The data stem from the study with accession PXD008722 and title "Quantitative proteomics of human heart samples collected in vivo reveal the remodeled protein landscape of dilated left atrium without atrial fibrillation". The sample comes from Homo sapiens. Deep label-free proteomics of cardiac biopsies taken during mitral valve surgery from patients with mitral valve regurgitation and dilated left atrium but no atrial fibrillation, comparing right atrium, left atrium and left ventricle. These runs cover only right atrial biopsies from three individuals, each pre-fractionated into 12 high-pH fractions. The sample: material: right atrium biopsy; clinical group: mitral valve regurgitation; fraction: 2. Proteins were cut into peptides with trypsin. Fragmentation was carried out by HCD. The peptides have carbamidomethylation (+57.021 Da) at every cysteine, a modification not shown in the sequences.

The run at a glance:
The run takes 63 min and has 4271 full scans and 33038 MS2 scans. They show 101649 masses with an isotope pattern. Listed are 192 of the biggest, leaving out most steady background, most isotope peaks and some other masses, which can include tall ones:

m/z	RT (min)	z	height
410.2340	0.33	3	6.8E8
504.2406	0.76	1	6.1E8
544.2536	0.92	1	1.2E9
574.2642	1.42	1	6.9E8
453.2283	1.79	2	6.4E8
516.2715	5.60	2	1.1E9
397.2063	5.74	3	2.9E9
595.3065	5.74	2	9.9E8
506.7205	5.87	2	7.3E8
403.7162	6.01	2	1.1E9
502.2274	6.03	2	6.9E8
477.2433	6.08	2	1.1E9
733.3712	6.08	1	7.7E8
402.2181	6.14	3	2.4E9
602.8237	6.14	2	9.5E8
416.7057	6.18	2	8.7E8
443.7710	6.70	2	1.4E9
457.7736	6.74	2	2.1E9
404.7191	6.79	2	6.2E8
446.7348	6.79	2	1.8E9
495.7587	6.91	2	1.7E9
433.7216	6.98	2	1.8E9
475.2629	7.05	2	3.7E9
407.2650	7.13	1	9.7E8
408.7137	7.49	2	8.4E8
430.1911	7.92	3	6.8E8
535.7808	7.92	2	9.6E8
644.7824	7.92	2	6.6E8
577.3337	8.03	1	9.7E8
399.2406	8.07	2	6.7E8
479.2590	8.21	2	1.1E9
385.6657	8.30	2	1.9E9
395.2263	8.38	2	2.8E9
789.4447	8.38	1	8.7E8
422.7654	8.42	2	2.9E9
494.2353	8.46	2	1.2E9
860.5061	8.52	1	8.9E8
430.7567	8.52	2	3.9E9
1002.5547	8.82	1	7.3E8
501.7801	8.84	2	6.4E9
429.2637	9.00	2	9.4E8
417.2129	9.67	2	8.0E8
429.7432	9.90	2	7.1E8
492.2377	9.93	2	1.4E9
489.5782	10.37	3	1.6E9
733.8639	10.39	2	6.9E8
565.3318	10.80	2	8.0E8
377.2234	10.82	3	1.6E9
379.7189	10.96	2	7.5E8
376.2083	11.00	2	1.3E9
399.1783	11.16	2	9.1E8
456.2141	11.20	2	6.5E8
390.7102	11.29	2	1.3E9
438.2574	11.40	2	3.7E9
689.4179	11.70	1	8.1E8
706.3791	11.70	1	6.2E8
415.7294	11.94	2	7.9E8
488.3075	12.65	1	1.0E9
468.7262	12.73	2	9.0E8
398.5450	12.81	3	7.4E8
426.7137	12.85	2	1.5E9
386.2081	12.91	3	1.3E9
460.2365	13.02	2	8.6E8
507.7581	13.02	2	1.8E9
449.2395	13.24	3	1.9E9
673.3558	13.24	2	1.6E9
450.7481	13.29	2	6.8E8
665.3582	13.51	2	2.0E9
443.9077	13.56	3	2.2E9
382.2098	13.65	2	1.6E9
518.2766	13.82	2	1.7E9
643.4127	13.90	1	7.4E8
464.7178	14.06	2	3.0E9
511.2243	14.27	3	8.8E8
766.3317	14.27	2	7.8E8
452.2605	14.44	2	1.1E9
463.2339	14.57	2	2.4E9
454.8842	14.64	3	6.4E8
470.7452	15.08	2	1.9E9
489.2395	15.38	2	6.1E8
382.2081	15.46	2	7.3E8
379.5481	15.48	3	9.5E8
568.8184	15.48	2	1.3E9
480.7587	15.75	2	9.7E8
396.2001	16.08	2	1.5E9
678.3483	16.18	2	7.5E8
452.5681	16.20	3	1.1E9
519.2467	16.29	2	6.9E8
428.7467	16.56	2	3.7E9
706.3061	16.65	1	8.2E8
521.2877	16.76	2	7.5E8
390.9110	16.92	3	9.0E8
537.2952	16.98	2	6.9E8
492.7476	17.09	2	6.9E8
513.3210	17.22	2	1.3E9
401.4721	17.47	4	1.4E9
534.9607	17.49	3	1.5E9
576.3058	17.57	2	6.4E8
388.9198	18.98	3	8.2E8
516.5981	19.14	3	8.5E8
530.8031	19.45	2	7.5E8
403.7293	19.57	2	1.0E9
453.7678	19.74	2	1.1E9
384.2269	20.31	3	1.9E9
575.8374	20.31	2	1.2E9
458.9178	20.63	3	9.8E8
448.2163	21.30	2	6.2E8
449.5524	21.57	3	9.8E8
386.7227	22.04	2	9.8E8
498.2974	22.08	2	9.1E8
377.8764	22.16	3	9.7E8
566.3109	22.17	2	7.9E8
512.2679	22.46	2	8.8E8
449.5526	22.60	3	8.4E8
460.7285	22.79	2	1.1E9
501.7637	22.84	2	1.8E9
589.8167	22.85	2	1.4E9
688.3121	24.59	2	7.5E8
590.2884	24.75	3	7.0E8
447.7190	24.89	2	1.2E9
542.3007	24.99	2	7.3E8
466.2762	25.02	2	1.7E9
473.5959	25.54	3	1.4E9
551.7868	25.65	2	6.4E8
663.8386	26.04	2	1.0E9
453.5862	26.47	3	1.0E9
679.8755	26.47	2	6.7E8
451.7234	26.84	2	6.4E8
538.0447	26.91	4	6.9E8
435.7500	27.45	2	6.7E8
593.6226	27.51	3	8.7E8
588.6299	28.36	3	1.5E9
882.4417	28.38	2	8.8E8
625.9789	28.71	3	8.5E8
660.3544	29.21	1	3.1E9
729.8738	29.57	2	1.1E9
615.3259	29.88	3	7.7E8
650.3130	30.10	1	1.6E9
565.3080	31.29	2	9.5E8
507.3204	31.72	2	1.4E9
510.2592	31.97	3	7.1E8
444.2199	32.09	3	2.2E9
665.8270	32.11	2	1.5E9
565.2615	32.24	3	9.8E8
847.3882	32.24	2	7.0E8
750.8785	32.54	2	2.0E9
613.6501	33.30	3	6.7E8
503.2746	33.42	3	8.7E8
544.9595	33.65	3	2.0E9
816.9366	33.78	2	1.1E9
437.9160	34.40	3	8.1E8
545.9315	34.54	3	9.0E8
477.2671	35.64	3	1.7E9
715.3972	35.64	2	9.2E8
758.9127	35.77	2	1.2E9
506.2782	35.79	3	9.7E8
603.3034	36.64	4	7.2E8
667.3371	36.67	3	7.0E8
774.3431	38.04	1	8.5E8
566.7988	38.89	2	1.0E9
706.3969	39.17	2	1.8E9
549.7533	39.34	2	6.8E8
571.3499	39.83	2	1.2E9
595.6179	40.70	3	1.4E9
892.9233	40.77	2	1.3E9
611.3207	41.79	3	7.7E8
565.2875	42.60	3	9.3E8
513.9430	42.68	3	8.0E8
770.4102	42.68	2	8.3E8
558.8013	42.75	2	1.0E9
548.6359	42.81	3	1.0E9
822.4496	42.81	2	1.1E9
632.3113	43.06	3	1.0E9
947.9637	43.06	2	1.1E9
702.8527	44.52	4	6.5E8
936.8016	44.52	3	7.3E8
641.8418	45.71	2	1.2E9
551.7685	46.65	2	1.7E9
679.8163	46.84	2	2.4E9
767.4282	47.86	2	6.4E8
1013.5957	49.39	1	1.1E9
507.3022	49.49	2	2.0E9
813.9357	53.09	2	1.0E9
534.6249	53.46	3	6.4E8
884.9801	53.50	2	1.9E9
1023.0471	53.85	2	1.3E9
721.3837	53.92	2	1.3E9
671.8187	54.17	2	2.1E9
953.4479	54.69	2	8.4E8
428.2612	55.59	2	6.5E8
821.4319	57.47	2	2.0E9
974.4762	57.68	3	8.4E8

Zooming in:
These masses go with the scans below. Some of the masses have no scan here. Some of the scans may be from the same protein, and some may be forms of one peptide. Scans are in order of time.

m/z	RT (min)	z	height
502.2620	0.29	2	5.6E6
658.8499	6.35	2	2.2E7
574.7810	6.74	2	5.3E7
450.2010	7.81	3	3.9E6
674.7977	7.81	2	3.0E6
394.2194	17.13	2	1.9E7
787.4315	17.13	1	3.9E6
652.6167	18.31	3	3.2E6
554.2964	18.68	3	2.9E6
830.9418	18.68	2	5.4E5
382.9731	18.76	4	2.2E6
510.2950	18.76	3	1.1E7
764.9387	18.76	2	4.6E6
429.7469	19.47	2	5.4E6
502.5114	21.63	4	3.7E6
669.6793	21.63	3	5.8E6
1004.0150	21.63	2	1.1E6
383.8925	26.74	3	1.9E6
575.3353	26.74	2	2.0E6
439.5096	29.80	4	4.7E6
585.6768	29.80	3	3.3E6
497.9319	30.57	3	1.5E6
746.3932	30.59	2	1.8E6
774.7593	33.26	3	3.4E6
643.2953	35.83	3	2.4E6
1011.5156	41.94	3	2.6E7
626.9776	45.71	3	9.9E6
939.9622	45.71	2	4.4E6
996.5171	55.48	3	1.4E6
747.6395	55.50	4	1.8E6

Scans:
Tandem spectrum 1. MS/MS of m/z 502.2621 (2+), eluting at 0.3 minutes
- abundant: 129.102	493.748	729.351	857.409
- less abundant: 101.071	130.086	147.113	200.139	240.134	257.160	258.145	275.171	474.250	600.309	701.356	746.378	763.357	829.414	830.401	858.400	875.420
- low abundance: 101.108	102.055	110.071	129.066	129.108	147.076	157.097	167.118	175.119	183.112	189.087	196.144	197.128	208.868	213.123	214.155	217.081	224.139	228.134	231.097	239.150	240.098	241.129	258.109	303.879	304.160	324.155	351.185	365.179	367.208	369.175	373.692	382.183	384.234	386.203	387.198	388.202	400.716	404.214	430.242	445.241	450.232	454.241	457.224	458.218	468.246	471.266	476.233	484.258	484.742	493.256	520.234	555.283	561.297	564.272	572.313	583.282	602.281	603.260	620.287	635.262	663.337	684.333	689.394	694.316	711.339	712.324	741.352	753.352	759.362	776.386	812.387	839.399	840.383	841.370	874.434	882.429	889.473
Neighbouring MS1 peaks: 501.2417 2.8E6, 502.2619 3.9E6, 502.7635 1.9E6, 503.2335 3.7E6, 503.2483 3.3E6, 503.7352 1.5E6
Ranked matches: {"NLRSEEQK": "99%"}
Protein: Protein LYRIC (MTDH, Q86UE4)
Identified fragments: Imm-Q (101.07) | Imm-K (101.11) | Imm-E (102.06) | y1-H2O (129.10) | y1-NH3 (130.09) | y1 (147.11) | int(SE-CO) (189.09) | a2 (200.14) | int(SE) (217.08) | b2 (228.13) | int(EQ-H2O) (240.10) | y2-H2O (257.16) | int(EQ) (258.11) | y2-NH3 (258.15) | y2 (275.17) | b6++ (365.18) | b3-NH3 (367.21) | b3 (384.23) | y3-H2O (386.20) | y3 (404.21) | y7++ (445.24) | b4-NH3 (454.24) | b4 (471.27) | precursor-H2O++ (493.26) | precursor-NH3++ (493.75) | a5 (572.31) | b5-NH3 (583.28) | b5 (600.31) | y5-H2O (602.28) | y5-NH3 (603.26) | y5 (620.29) | a6 (701.36) | b6-H2O (711.34) | b6-NH3 (712.32) | b6 (729.35) | y6-NH3 (759.36) | y6 (776.39) | a7 (829.41) | b7-H2O (839.40) | b7-NH3 (840.38) | b7 (857.41) | y7 (889.47)

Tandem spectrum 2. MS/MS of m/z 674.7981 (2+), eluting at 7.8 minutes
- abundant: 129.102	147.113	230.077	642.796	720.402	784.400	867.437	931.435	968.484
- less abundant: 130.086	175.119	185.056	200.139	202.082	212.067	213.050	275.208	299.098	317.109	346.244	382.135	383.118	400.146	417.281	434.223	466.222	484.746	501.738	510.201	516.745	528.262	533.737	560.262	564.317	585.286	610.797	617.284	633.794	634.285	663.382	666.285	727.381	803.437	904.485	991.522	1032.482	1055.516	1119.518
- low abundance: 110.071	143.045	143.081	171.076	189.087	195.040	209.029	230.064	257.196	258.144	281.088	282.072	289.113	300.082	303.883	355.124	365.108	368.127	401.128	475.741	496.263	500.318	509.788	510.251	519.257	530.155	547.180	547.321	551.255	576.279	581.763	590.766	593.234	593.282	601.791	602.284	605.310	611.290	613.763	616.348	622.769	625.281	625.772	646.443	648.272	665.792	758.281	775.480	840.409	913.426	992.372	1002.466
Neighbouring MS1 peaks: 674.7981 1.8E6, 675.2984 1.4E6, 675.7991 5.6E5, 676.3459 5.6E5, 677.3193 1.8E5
Ranked matches: {"DNSTM(ox)GYM(ox)AAKK": "99%"}
Protein: Heat shock protein HSP 90-alpha (HSP90AA1, P07900)
Identified fragments: y1-H2O (129.10) | y1-NH3 (130.09) | int(AA) (143.08) | y1 (147.11) | int(ST-H2O) (171.08) | int(ST) (189.09) | int(AK) (200.14) | a2 (202.08) | b2-H2O (212.07) | b2-NH3 (213.05) | b2 (230.08) | y2-H2O (257.20) | y2 (275.21) | a3 (289.11) | b3-H2O (299.10) | b3-NH3 (300.08) | b3 (317.11) | y3 (346.24) | int(M(ox)GY) (368.13) | b4-H2O (400.15) | b4-NH3 (401.13) | y4 (417.28) | y8-CH4SO++ (434.22) | y8++ (466.22) | y9-CH4SO++ (484.75) | y5-CH4SO (500.32) | y9++ (516.75) | y10-CH4SO++ (528.26) | b5-H2O (547.18) | y10-H2O++ (551.26) | y10++ (560.26) | y5 (564.32) | y11-CH4SO++ (585.29) | b11-NH3++ (593.23) | y11++ (617.28) | precursor-CH4SO++ (642.80) | y6-CH4SO (663.38) | precursor-H2O++ (665.79) | precursor-NH3++ (666.29) | y7-CH4SO (720.40) | y6 (727.38) | y7 (784.40) | y8-CH4SO (867.44) | y8 (931.44) | y9-CH4SO (968.48) | y9 (1032.48) | y10-CH4SO (1055.52) | y10 (1119.52)

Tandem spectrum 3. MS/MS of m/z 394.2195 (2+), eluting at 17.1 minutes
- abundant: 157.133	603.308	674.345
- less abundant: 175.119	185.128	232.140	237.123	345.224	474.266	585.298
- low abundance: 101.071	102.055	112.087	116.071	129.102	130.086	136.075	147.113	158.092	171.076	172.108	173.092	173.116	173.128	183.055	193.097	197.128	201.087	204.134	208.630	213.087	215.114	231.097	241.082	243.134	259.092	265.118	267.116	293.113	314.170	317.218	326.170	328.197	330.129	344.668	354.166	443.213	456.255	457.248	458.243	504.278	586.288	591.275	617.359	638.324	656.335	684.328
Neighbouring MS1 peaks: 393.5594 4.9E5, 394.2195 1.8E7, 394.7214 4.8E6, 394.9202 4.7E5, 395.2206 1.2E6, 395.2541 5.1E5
Ranked matches: {"LAEELGR": "99%"}
Protein: CAP-Gly domain-containing linker protein 1 (CLIP1, P30622)
Identified fragments: Imm-E (102.06) | Imm-R-NH3 (112.09) | a2 (157.13) | y1-NH3 (158.09) | int(AE-CO) (173.09) | y1 (175.12) | b2 (185.13) | int(AE) (201.09) | y2-NH3 (215.11) | int(EE-CO) (231.10) | y2 (232.14) | int(EE-H2O) (241.08) | int(EL) (243.13) | int(EE) (259.09) | b3 (314.17) | y3-NH3 (328.20) | int(AEE) (330.13) | y3 (345.22) | b4 (443.21) | y4-H2O (456.26) | y4 (474.27) | y5-H2O (585.30) | y5-NH3 (586.29) | y5 (603.31) | y6-H2O (656.34) | y6 (674.35)

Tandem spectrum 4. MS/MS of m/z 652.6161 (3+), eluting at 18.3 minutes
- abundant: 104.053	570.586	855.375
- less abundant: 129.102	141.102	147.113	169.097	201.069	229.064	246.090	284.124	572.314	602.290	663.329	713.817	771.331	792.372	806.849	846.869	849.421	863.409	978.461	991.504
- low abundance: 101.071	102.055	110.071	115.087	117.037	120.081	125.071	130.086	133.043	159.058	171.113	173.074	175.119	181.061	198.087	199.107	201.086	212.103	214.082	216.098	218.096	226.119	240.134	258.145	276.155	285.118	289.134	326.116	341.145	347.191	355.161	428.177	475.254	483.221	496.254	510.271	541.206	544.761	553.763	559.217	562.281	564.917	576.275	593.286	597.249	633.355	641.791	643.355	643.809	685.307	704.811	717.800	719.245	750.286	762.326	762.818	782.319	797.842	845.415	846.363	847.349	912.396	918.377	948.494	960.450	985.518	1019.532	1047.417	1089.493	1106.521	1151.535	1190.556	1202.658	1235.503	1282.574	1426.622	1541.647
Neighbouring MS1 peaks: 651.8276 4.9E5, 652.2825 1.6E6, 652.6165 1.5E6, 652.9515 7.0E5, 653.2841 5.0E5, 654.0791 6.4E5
Ranked matches: {"MNPADGSMCKAETSQAEK selected as M+1": "99%"}
Protein: Spondin-1 (SPON1, Q9HCB6)
Identified fragments: Imm-Q (101.07) | Imm-E (102.06) | Imm-M (104.05) | y1-H2O (129.10) | y1-NH3 (130.09) | Imm-C(cam) (133.04) | int(PA-CO) (141.10) | y1 (147.11) | int(PA) (169.10) | int(SQ-H2O) (198.09) | int(AE) (201.09) | int(NP) (212.10) | int(SQ) (216.10) | a2 (218.10) | b2-NH3 (229.06) | b2 (246.09) | y2-H2O (258.15) | y2 (276.16) | int(PAD) (284.12) | int(CK) (289.13) | b3-NH3 (326.12) | int(PADG) (341.15) | y3 (347.19) | int(PADGS) (428.18) | y4 (475.25) | y9++ (496.25) | int(PADGSM) (559.22) | y5 (562.28) | y16+++ (570.59) | y10++ (576.28) | y11++ (641.79) | y6 (663.33) | y12++ (685.31) | y13-H2O++ (704.81) | y13++ (713.82) | y14-H2O++ (762.33) | y14-NH3++ (762.82) | y14++ (771.33) | y7 (792.37) | y15-H2O++ (797.84) | y15++ (806.85) | y16-H2O++ (846.36) | y16-NH3++ (846.87) | y16++ (855.38) | y8 (863.41) | y17++ (912.40) | y9 (991.50) | y10 (1151.54) | y11 (1282.57) | y13 (1426.62) | y14 (1541.65)

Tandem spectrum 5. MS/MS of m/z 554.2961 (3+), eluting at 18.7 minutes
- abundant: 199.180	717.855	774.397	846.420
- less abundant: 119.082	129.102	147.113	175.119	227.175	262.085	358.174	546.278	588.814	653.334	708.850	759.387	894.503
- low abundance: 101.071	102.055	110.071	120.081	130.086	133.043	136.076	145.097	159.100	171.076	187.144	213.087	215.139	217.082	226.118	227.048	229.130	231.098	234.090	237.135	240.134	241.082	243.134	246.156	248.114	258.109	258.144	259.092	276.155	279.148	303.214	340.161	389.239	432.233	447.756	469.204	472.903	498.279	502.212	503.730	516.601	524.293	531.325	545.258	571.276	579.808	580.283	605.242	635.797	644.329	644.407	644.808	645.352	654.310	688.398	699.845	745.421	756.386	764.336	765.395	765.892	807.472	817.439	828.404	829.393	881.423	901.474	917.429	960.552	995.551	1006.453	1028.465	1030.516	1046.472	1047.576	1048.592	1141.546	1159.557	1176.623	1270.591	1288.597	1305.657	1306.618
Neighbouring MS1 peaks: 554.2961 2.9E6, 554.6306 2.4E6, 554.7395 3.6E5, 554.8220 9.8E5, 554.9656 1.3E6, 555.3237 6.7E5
Ranked matches: {"LLEEESSKRAELEK": "99%"}
Protein: Switch-associated protein 70 (SWAP70, Q9UH65)
Identified fragments: Imm-E (102.06) | y1-H2O (129.10) | y1-NH3 (130.09) | y1 (147.11) | a2 (199.18) | int(LE-CO) (215.14) | int(ES) (217.08) | b2 (227.18) | int(EE-CO) (231.10) | int(EE-H2O) (241.08) | int(LE) (243.13) | y2-H2O (258.14) | int(EE) (259.09) | y2 (276.16) | y3 (389.24) | y13+++ (516.60) | y9++ (524.29) | y10-H2O++ (579.81) | y10++ (588.81) | y11-H2O++ (644.33) | y11++ (653.33) | y12-H2O++ (708.85) | y12++ (717.86) | y6 (745.42) | y13-H2O++ (765.40) | y13-H2O++ iso1 (765.89) | y13++ (774.40) | y8 (960.55) | y9 (1047.58) | y10 (1176.62) | y11 (1305.66)

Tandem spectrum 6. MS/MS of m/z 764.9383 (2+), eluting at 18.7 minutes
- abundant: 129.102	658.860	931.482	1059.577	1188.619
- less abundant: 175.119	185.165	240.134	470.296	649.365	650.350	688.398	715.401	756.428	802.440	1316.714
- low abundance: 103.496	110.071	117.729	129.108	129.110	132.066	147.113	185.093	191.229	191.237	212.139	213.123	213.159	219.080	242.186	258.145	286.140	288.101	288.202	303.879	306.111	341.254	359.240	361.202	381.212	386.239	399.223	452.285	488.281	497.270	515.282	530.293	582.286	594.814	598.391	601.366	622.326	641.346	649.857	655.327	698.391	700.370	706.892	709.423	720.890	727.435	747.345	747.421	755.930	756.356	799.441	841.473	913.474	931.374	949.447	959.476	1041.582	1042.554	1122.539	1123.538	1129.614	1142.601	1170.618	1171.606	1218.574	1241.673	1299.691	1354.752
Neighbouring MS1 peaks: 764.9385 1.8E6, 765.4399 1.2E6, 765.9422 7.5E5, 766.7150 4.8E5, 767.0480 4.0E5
Ranked matches: {"VIKEKENSLEAIR": "99%"}
Protein: CAP-Gly domain-containing linker protein 1 (CLIP1, P30622)
Identified fragments: y1 (175.12) | a2 (185.17) | b2 (213.16) | int(KE-H2O) (240.13) | int(IK) (242.19) | int(KE) (258.15) | y2 (288.20) | b3 (341.25) | y3 (359.24) | int(KEK) (386.24) | b4-H2O (452.29) | b4 (470.30) | y4 (488.28) | int(KEKE) (515.28) | y9++ (530.29) | y10++ (594.81) | b5 (598.39) | y5 (601.37) | y11-H2O++ (649.86) | y11-NH3++ (650.35) | y11++ (658.86) | y6 (688.40) | y12-NH3++ (706.89) | b6-H2O (709.42) | y12++ (715.40) | b6 (727.44) | precursor-H2O++ (755.93) | precursor-NH3++ (756.43) | y7 (802.44) | b7 (841.47) | y8-H2O (913.47) | y8 (931.48) | y9-NH3 (1042.55) | y9 (1059.58) | y10 (1188.62) | b11 (1241.67) | y11-NH3 (1299.69) | y11 (1316.71) | b12 (1354.75)
Further peaks fit a co-eluting peptide: SMSVYCTPNKPSR, charge 2, m/z 763.86; its peaks: b2 (219.08) | b3 (306.11) | y6 (698.39) | y7 (799.44) | y8 (959.48) | y9 (1122.54)

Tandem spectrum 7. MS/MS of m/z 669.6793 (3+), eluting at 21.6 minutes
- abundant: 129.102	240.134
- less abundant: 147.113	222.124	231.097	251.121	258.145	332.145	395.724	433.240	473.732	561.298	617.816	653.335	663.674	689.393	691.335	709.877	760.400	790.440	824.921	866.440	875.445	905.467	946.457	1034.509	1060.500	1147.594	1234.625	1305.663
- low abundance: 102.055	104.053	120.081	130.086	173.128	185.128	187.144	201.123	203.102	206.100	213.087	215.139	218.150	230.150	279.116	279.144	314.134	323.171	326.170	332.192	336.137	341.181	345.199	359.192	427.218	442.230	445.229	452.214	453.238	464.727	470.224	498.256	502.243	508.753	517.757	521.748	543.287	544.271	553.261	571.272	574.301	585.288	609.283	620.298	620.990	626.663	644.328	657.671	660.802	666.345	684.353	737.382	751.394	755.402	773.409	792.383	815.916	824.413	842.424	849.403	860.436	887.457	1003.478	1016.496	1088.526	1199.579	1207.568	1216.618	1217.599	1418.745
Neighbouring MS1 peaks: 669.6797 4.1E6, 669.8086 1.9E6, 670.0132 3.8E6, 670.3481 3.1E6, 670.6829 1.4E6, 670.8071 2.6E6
Ranked matches: {"EKTETLASLEDTKQTNAK": "99%"}
Protein: CAP-Gly domain-containing linker protein 1 (CLIP1, P30622)
Identified fragments: a1 (102.06) | y1-H2O (129.10) | y1-NH3 (130.09) | y1 (147.11) | int(LA) (185.13) | int(TL-CO) (187.14) | y2-NH3 (201.12) | int(TE-CO) (203.10) | int(TE-H2O) (213.09) | int(TL) (215.14) | y2 (218.15) | a2 (230.15) | int(TE) (231.10) | b2-H2O (240.13) | b2 (258.15) | int(TET-H2O) (314.13) | int(TET) (332.15) | y3 (332.19) | b3-H2O (341.18) | y6++ (345.20) | b3 (359.19) | y7++ (395.72) | y4 (433.24) | int(TETL) (445.23) | y8++ (453.24) | b4-H2O (470.22) | y9-H2O++ (508.75) | y9++ (517.76) | y5-H2O (543.29) | y5-NH3 (544.27) | y5 (561.30) | b5-H2O (571.27) | y10++ (574.30) | y11++ (617.82) | y17+++ (626.66) | y12-H2O++ (644.33) | y12++ (653.34) | precursor-H2O+++ (663.67) | b6-H2O (684.35) | y6 (689.39) | y13++ (709.88) | y14-H2O++ (751.39) | y14++ (760.40) | b7 (773.41) | y7 (790.44) | y15-H2O++ (815.92) | y15++ (824.92) | b8-H2O (842.42) | b8 (860.44) | y16-H2O++ (866.44) | y16++ (875.45) | y8-H2O (887.46) | y8 (905.47) | y9-H2O (1016.50) | y9 (1034.51) | y10 (1147.59) | b11-H2O (1199.58) | y11-H2O (1216.62) | y11 (1234.63) | y12 (1305.66) | y13 (1418.75)

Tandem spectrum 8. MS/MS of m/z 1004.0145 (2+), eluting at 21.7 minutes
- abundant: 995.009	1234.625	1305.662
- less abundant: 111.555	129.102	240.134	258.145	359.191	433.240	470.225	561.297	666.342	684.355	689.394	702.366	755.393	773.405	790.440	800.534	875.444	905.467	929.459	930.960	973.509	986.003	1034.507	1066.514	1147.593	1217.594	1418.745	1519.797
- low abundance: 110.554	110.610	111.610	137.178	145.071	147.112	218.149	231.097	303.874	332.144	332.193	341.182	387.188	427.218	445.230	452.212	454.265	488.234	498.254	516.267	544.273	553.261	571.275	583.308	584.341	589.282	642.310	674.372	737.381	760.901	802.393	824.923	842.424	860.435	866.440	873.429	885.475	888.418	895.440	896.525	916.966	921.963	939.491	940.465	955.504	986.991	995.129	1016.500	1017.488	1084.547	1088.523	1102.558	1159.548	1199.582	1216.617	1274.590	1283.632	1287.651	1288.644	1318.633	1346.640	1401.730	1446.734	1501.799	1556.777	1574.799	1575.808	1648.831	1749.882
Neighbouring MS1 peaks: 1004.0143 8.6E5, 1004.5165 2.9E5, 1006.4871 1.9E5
The same neutral mass as scan 7, in a different charge state and at about the same time. Recurring here: scan 7's y8, y9, y10, y11, y12, y13, y15++ and y16++.
Ranked matches: {"EKTETLASLEDTKQTNAK": "99%"}
Protein: CAP-Gly domain-containing linker protein 1 (CLIP1, P30622)
Identified fragments: y1-H2O (129.10) | y1 (147.11) | y2 (218.15) | int(TE) (231.10) | b2-H2O (240.13) | b2 (258.15) | int(TET) (332.14) | y3 (332.19) | b3-H2O (341.18) | b3 (359.19) | y4 (433.24) | int(TETL) (445.23) | b4-H2O (470.23) | b4 (488.23) | y5-NH3 (544.27) | y5 (561.30) | b5-H2O (571.28) | b5 (589.28) | a6 (674.37) | b6-H2O (684.36) | y6 (689.39) | b6 (702.37) | b7-H2O (755.39) | b7 (773.41) | y7 (790.44) | y15++ (824.92) | b8-H2O (842.42) | b8 (860.44) | y16-H2O++ (866.44) | y16++ (875.44) | b16++ (895.44) | y8 (905.47) | b17-H2O++ (921.96) | b17++ (930.96) | y17++ (939.49) | b9-H2O (955.50) | b9 (973.51) | precursor-H2O++ (995.01) | y9-H2O (1016.50) | y9-NH3 (1017.49) | y9 (1034.51) | b10-H2O (1084.55) | b10 (1102.56) | y10 (1147.59) | b11-H2O (1199.58) | y11-H2O (1216.62) | b11 (1217.59) | y11 (1234.63) | y12-H2O (1287.65) | y12-NH3 (1288.64) | y12 (1305.66) | b12 (1318.63) | y13-NH3 (1401.73) | y13 (1418.75) | b13 (1446.73) | y14 (1519.80) | b14-H2O (1556.78) | b14 (1574.80) | b14 iso1 (1575.81) | y15 (1648.83) | y16 (1749.88)

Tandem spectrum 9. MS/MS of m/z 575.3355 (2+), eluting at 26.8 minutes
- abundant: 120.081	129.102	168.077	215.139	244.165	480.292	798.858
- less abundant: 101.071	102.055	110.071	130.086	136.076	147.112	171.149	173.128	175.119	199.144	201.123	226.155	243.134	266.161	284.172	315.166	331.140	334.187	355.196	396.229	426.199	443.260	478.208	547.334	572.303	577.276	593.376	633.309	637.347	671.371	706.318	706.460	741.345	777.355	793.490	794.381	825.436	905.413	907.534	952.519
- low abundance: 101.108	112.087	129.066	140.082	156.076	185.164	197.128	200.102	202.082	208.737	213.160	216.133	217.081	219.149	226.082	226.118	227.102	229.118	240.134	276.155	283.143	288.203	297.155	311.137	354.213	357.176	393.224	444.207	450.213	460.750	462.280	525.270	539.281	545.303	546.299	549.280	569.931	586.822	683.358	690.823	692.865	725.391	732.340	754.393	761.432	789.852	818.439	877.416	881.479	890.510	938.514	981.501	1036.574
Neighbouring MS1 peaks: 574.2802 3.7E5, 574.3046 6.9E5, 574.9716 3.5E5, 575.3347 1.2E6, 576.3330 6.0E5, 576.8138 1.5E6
Ranked matches: {"LENSIIPVHK": "99%"}
Protein: Exocyst complex component 7 (EXOC7, Q9UPT5)
Identified fragments: Imm-K (101.11) | Imm-E (102.06) | Imm-H (110.07) | y1-H2O (129.10) | y1-NH3 (130.09) | y1 (147.11) | a2 (215.14) | b2 (243.13) | y2-H2O (266.16) | y2 (284.17) | int(NSI-H2O) (297.16) | int(NSI) (315.17) | int(PVH) (334.19) | b3 (357.18) | b4-H2O (426.20) | b4 (444.21) | y4-H2O (462.28) | y4 (480.29) | b5-H2O (539.28) | y5 (593.38) | y6 (706.46) | y7 (793.49) | y8-NH3 (890.51) | y8 (907.53) | y9 (1036.57)

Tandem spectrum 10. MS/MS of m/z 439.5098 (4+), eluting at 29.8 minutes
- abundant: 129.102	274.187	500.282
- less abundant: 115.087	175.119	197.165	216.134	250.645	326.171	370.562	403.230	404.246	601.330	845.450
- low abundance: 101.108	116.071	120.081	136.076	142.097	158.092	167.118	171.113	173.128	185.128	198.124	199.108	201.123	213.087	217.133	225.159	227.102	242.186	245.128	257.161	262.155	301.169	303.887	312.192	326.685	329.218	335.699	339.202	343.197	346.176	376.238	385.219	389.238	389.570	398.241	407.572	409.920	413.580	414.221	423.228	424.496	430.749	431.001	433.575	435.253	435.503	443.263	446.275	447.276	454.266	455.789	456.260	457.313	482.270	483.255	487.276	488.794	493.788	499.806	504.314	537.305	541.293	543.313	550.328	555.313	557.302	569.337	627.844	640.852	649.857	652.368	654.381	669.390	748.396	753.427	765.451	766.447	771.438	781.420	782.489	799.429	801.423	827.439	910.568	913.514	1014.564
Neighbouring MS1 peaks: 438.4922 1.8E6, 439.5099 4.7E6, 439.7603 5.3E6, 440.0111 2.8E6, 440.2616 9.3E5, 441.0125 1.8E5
Ranked matches: {"KISKPDLKPFTPEVR": "99%"}
Protein: Microtubule-associated protein 1A (MAP1A, P78559)
Identified fragments: a1 (101.11) | Imm-F (120.08) | y1-NH3 (158.09) | int(TP-CO) (171.11) | int(IS-CO) (173.13) | y1 (175.12) | int(SK-H2O) (198.12) | int(TP) (199.11) | int(IS) (201.12) | int(PD) (213.09) | int(SK) (216.13) | int(PF-CO) (217.13) | b2-NH3 (225.16) | int(PE) (227.10) | b2 (242.19) | int(PF) (245.13) | y4++ (250.65) | y2-NH3 (257.16) | y2 (274.19) | y5++ (301.17) | b3-NH3 (312.19) | int(PDL) (326.17) | b6-NH3++ (326.69) | b3 (329.22) | int(PFT) (346.18) | y3-H2O (385.22) | y3 (403.23) | y7-H2O++ (414.22) | y7++ (423.23) | y11+++ (433.58) | precursor-NH3++++ (435.25) | precursor-NH3++++ iso1 (435.50) | b8-NH3++ (447.28) | int(KPDL) (454.27) | b8++ (455.79) | b4 (457.31) | y4-H2O (482.27) | y4-NH3 (483.26) | y8++ (487.28) | y4 (500.28) | b9++ (504.31) | b10-NH3++ (569.34) | y5 (601.33) | y11-H2O++ (640.85) | y11++ (649.86) | b6-NH3 (652.37) | b6 (669.39) | y6 (748.40) | b7-NH3 (765.45) | y7-H2O (827.44) | y7 (845.45) | b8 (910.57)

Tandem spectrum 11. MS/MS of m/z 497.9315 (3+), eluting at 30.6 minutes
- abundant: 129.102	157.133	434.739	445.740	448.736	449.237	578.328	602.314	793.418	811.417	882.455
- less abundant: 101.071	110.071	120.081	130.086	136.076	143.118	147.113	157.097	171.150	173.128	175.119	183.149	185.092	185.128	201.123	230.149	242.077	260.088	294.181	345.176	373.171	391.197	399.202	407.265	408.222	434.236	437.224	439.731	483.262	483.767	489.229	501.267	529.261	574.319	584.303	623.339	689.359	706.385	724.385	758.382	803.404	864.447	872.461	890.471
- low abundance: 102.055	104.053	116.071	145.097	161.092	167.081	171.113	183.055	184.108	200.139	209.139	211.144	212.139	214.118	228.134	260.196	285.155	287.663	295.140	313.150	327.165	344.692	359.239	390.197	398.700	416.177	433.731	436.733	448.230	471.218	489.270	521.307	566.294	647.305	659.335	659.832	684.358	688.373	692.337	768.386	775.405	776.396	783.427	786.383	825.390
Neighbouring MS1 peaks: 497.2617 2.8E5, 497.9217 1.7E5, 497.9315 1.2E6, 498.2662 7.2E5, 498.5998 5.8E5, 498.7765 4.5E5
Ranked matches: {"TKDSGLPSQGLNFK": "99%"}
Protein: Disks large homolog 1 (DLG1, Q12959)
Identified fragments: Imm-Q (101.07) | Imm-F (120.08) | y1-H2O (129.10) | y1-NH3 (130.09) | y1 (147.11) | b2-H2O (212.14) | b2 (230.15) | int(DSG-H2O) (242.08) | int(DSG) (260.09) | int(GLN) (285.16) | y2 (294.18) | int(PSQ-H2O) (295.14) | int(PSQ) (313.15) | b3-H2O (327.17) | b3 (345.18) | int(DSGL) (373.17) | y3-NH3 (391.20) | y3 (408.22) | y8-H2O++ (436.73) | y8-NH3++ (437.22) | y8++ (445.74) | b5-H2O (471.22) | b5 (489.23) | y4 (521.31) | a6 (574.32) | y5 (578.33) | b6-H2O (584.30) | b6 (602.31) | y6-NH3 (689.36) | y6 (706.39) | b8-H2O (768.39) | y7-H2O (775.41) | y7-NH3 (776.40) | y7 (793.42) | y8-H2O (872.46) | y8 (890.47)

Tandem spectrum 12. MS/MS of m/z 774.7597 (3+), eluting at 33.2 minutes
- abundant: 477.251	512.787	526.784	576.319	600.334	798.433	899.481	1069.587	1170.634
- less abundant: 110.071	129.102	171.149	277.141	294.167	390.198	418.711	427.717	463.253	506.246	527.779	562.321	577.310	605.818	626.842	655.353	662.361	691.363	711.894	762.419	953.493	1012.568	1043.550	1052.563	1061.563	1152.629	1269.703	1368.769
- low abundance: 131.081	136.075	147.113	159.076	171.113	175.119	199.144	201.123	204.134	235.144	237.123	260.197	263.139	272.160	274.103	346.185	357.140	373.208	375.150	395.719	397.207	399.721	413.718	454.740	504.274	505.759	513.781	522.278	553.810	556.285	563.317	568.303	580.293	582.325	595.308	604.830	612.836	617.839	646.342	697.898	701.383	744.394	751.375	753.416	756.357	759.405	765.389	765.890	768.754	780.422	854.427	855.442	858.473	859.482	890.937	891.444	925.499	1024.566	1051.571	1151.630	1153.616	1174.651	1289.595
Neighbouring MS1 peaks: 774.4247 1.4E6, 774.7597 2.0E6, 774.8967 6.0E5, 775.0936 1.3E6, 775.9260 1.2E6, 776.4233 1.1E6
Ranked matches: {"HRPDGKYVVVTGITPTPLGEGK selected as M+1": "99%"}
Protein: C-1-tetrahydrofolate synthase, cytoplasmic (MTHFD1, P11586)
Identified fragments: Imm-H (110.07) | y1-H2O (129.10) | int(TG-CO) (131.08) | Imm-Y (136.08) | y1 (147.11) | int(TG) (159.08) | int(GI) (171.11) | int(VV-CO) (171.15) | int(VV) (199.14) | int(VT) (201.12) | y2 (204.13) | int(YV-CO) (235.14) | int(YV) (263.14) | int(TGI) (272.16) | b2-NH3 (277.14) | b2 (294.17) | b6++ (346.19) | b3-H2O (373.21) | y4 (390.20) | int(TPTP) (397.21) | y8++ (399.72) | b7-H2O++ (418.71) | b7++ (427.72) | b8++ (477.25) | b4 (506.25) | b9++ (526.78) | b10++ (576.32) | y12-NH3++ (577.31) | y6-H2O (582.33) | int(PTPLGE) (595.31) | y6 (600.33) | b11-H2O++ (617.84) | b11++ (626.84) | b12-H2O++ (646.34) | b12++ (655.35) | b6 (691.36) | y7 (701.38) | b13++ (711.89) | b14-H2O++ (753.42) | b14++ (762.42) | precursor-NH3+++ (768.75) | y8-H2O (780.42) | y8 (798.43) | b7 (854.43) | y9 (899.48) | a8 (925.50) | b8 (953.49) | y10 (1012.57) | a9 (1024.57) | y11-H2O (1051.57) | b9 (1052.56) | y11 (1069.59) | b10 (1151.63) | y12-H2O (1152.63) | y12-NH3 (1153.62) | y12 (1170.63) | y13 (1269.70) | y14 (1368.77)

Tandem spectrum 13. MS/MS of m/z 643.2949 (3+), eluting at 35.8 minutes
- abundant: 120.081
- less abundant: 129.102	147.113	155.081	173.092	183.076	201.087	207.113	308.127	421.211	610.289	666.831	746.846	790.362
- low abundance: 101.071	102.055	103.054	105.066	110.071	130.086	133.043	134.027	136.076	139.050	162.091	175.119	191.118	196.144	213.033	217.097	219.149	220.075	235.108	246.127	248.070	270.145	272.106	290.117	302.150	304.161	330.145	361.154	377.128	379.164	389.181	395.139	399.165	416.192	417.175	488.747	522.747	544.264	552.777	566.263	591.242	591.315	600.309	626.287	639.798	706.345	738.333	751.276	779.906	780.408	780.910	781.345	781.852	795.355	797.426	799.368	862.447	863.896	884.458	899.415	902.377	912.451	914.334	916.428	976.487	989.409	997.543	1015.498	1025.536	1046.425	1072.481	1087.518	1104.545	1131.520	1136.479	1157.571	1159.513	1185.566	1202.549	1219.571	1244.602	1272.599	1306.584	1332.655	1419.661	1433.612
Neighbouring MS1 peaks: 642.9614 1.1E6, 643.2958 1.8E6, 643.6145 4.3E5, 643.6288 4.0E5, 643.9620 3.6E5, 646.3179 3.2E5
Ranked matches: unidentified

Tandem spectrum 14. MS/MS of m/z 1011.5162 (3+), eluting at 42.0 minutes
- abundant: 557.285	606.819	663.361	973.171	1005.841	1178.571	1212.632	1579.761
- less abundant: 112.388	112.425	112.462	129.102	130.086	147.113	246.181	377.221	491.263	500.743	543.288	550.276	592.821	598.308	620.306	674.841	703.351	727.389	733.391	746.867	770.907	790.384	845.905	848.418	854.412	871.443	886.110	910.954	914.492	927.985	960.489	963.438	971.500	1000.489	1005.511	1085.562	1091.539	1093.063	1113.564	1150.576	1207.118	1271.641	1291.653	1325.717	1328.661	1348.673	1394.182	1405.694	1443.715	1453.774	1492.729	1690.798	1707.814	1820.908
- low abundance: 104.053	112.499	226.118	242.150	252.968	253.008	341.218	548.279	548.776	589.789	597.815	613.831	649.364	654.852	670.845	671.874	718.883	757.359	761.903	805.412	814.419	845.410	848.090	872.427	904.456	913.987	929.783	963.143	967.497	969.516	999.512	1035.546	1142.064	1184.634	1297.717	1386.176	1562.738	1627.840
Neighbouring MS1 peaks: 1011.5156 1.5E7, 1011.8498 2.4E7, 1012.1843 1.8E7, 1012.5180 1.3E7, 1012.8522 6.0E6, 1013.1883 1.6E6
Ranked matches: {"QTVSM(ox)AINEVFNELILDVLKQGYMMK selected as M+2": "20%", "Q(deam)TVSM(ox)AINEVFNELILDVLKQGYMMK selected as M+1": "5%"}
A deamidated peptide is hard to tell from a heavier isotope of the unmodified one.
Protein: Switch-associated protein 70 (SWAP70, Q9UH65), if the peptide is right
Identified fragments (best match): Imm-M (104.05) | y1-NH3 (130.09) | y1 (147.11) | y8-NH3++ (491.26) | y10-H2O++ (597.82) | y10-NH3++ (598.31) | y10++ (606.82) | y11-NH3++ (654.85) | y11++ (663.36) | y6 (757.36) | y10 (1212.63) | y11 (1325.72)

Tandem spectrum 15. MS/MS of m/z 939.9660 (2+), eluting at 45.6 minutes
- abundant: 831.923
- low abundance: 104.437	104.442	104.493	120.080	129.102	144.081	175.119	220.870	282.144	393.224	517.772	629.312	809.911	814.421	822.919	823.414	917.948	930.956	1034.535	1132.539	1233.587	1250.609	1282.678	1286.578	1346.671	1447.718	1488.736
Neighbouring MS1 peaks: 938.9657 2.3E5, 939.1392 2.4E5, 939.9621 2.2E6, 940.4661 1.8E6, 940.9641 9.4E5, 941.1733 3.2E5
Ranked matches: {"TDPTTLTDEEINRFAR": "90%"}
Protein: C-1-tetrahydrofolate synthase, cytoplasmic (MTHFD1, P11586)
Identified fragments: Imm-F (120.08) | y1 (175.12) | y3 (393.22) | y8++ (517.77) | b6 (629.31) | y14-H2O++ (822.92) | y14-NH3++ (823.41) | y14++ (831.92) | precursor-H2O++ (930.96) | y8 (1034.54) | y9-NH3 (1132.54) | y10-NH3 (1233.59) | y10 (1250.61) | y11-NH3 (1346.67) | y12-NH3 (1447.72)

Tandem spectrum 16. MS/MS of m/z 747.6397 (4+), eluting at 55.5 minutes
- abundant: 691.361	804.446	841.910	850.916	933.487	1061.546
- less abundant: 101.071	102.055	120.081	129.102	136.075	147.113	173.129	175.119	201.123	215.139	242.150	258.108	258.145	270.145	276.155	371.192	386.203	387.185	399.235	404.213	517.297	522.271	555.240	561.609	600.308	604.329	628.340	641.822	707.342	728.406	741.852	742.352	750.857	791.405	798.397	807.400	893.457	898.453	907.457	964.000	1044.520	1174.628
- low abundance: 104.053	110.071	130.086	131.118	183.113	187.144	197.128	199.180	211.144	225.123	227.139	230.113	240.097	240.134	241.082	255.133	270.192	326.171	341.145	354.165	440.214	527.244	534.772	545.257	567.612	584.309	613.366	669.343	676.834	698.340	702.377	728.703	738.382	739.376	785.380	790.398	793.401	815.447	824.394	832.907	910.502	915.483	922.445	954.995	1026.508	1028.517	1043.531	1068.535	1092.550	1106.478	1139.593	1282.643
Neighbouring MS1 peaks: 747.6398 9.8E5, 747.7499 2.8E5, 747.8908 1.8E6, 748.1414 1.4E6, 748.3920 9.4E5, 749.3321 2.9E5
Ranked matches: {"RLESNKPAGDVDMSLSLLQEISSLQEK": "99%"}
Protein: CAP-Gly domain-containing linker protein 1 (CLIP1, P30622)
Identified fragments: Imm-Q (101.07) | Imm-E (102.06) | Imm-M (104.05) | y1-H2O (129.10) | y1-NH3 (130.09) | y1 (147.11) | int(SL-CO) (173.13) | int(SL-H2O) (183.11) | int(SL) (201.12) | int(QE-CO) (230.11) | int(QE-H2O) (240.10) | int(LQ) (242.15) | int(QE) (258.11) | y2-H2O (258.15) | b2 (270.19) | y2 (276.16) | int(PAGD) (341.15) | int(LQE) (371.19) | y3-H2O (386.20) | y3-NH3 (387.19) | b3 (399.24) | y3 (404.21) | int(PAGDV) (440.21) | y4 (517.30) | y9-H2O++ (522.27) | b10++ (534.77) | int(PAGDVD) (555.24) | b16+++ (567.61) | b11++ (584.31) | b5 (600.31) | y5 (604.33) | b12++ (641.82) | y6 (691.36) | b13-H2O++ (698.34) | b13++ (707.34) | b6 (728.41) | b20+++ (728.70) | b14-H2O++ (741.85) | b14-NH3++ (742.35) | b14++ (750.86) | b15-H2O++ (798.40) | y7 (804.45) | b15++ (807.40) | b16-H2O++ (841.91) | b16++ (850.92) | b17-H2O++ (898.45) | b17++ (907.46) | y8-H2O (915.48) | y8 (933.49) | b18-H2O++ (955.00) | b18++ (964.00) | y9-H2O (1043.53) | y9-NH3 (1044.52) | y9 (1061.55) | b10 (1068.54) | b20++ (1092.55) | y10 (1174.63) | b12 (1282.64)

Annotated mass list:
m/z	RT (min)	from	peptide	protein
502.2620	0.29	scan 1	NLRSEEQK	MTDH
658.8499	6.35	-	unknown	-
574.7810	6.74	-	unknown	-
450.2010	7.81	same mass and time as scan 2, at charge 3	DNSTM(ox)GYM(ox)AAKK	HSP90AA1
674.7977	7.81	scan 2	DNSTM(ox)GYM(ox)AAKK	HSP90AA1
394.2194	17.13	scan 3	LAEELGR	CLIP1
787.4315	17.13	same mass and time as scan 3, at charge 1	LAEELGR	CLIP1
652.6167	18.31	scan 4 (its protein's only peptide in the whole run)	MNPADGSMCKAETSQAEK selected as M+1	SPON1 (rests on one peptide)
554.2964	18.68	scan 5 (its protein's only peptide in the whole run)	LLEEESSKRAELEK	SWAP70 (rests on one peptide)
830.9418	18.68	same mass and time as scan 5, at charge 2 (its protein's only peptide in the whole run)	LLEEESSKRAELEK	SWAP70 (rests on one peptide)
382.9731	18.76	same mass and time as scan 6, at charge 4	VIKEKENSLEAIR	CLIP1
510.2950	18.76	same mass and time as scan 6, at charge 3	VIKEKENSLEAIR	CLIP1
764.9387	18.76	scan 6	VIKEKENSLEAIR	CLIP1
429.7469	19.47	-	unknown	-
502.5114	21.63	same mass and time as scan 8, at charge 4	EKTETLASLEDTKQTNAK	CLIP1
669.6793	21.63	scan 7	EKTETLASLEDTKQTNAK	CLIP1
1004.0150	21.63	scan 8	EKTETLASLEDTKQTNAK	CLIP1
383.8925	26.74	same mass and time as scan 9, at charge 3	LENSIIPVHK	EXOC7
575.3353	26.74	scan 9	LENSIIPVHK	EXOC7
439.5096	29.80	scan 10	KISKPDLKPFTPEVR	MAP1A
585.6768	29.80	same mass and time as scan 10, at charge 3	KISKPDLKPFTPEVR	MAP1A
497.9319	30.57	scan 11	TKDSGLPSQGLNFK	DLG1
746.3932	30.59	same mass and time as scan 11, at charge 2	TKDSGLPSQGLNFK	DLG1
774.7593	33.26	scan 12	HRPDGKYVVVTGITPTPLGEGK selected as M+1	MTHFD1
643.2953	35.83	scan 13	unknown	-
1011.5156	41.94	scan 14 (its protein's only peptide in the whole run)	QTVSM(ox)AINEVFNELILDVLKQGYMMK selected as M+2 (only a guess)	SWAP70, if the peptide is right (rests on one peptide)
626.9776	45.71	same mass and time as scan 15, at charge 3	TDPTTLTDEEINRFAR	MTHFD1
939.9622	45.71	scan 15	TDPTTLTDEEINRFAR	MTHFD1
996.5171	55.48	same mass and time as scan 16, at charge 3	RLESNKPAGDVDMSLSLLQEISSLQEK	CLIP1
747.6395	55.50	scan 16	RLESNKPAGDVDMSLSLLQEISSLQEK	CLIP1

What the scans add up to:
- Scans 3, 6, 7, 8 and 16: 4 peptides of CAP-Gly domain-containing linker protein 1 (CLIP1, P30622). These scans cover residues 532-558, 702-714, 1101-1118 and 1182-1188 of its 1438 residues.
- Scans 12 and 15: 2 peptides of C-1-tetrahydrofolate synthase, cytoplasmic (MTHFD1, P11586). These scans cover residues 365-386 and 505-520 of its 935 residues.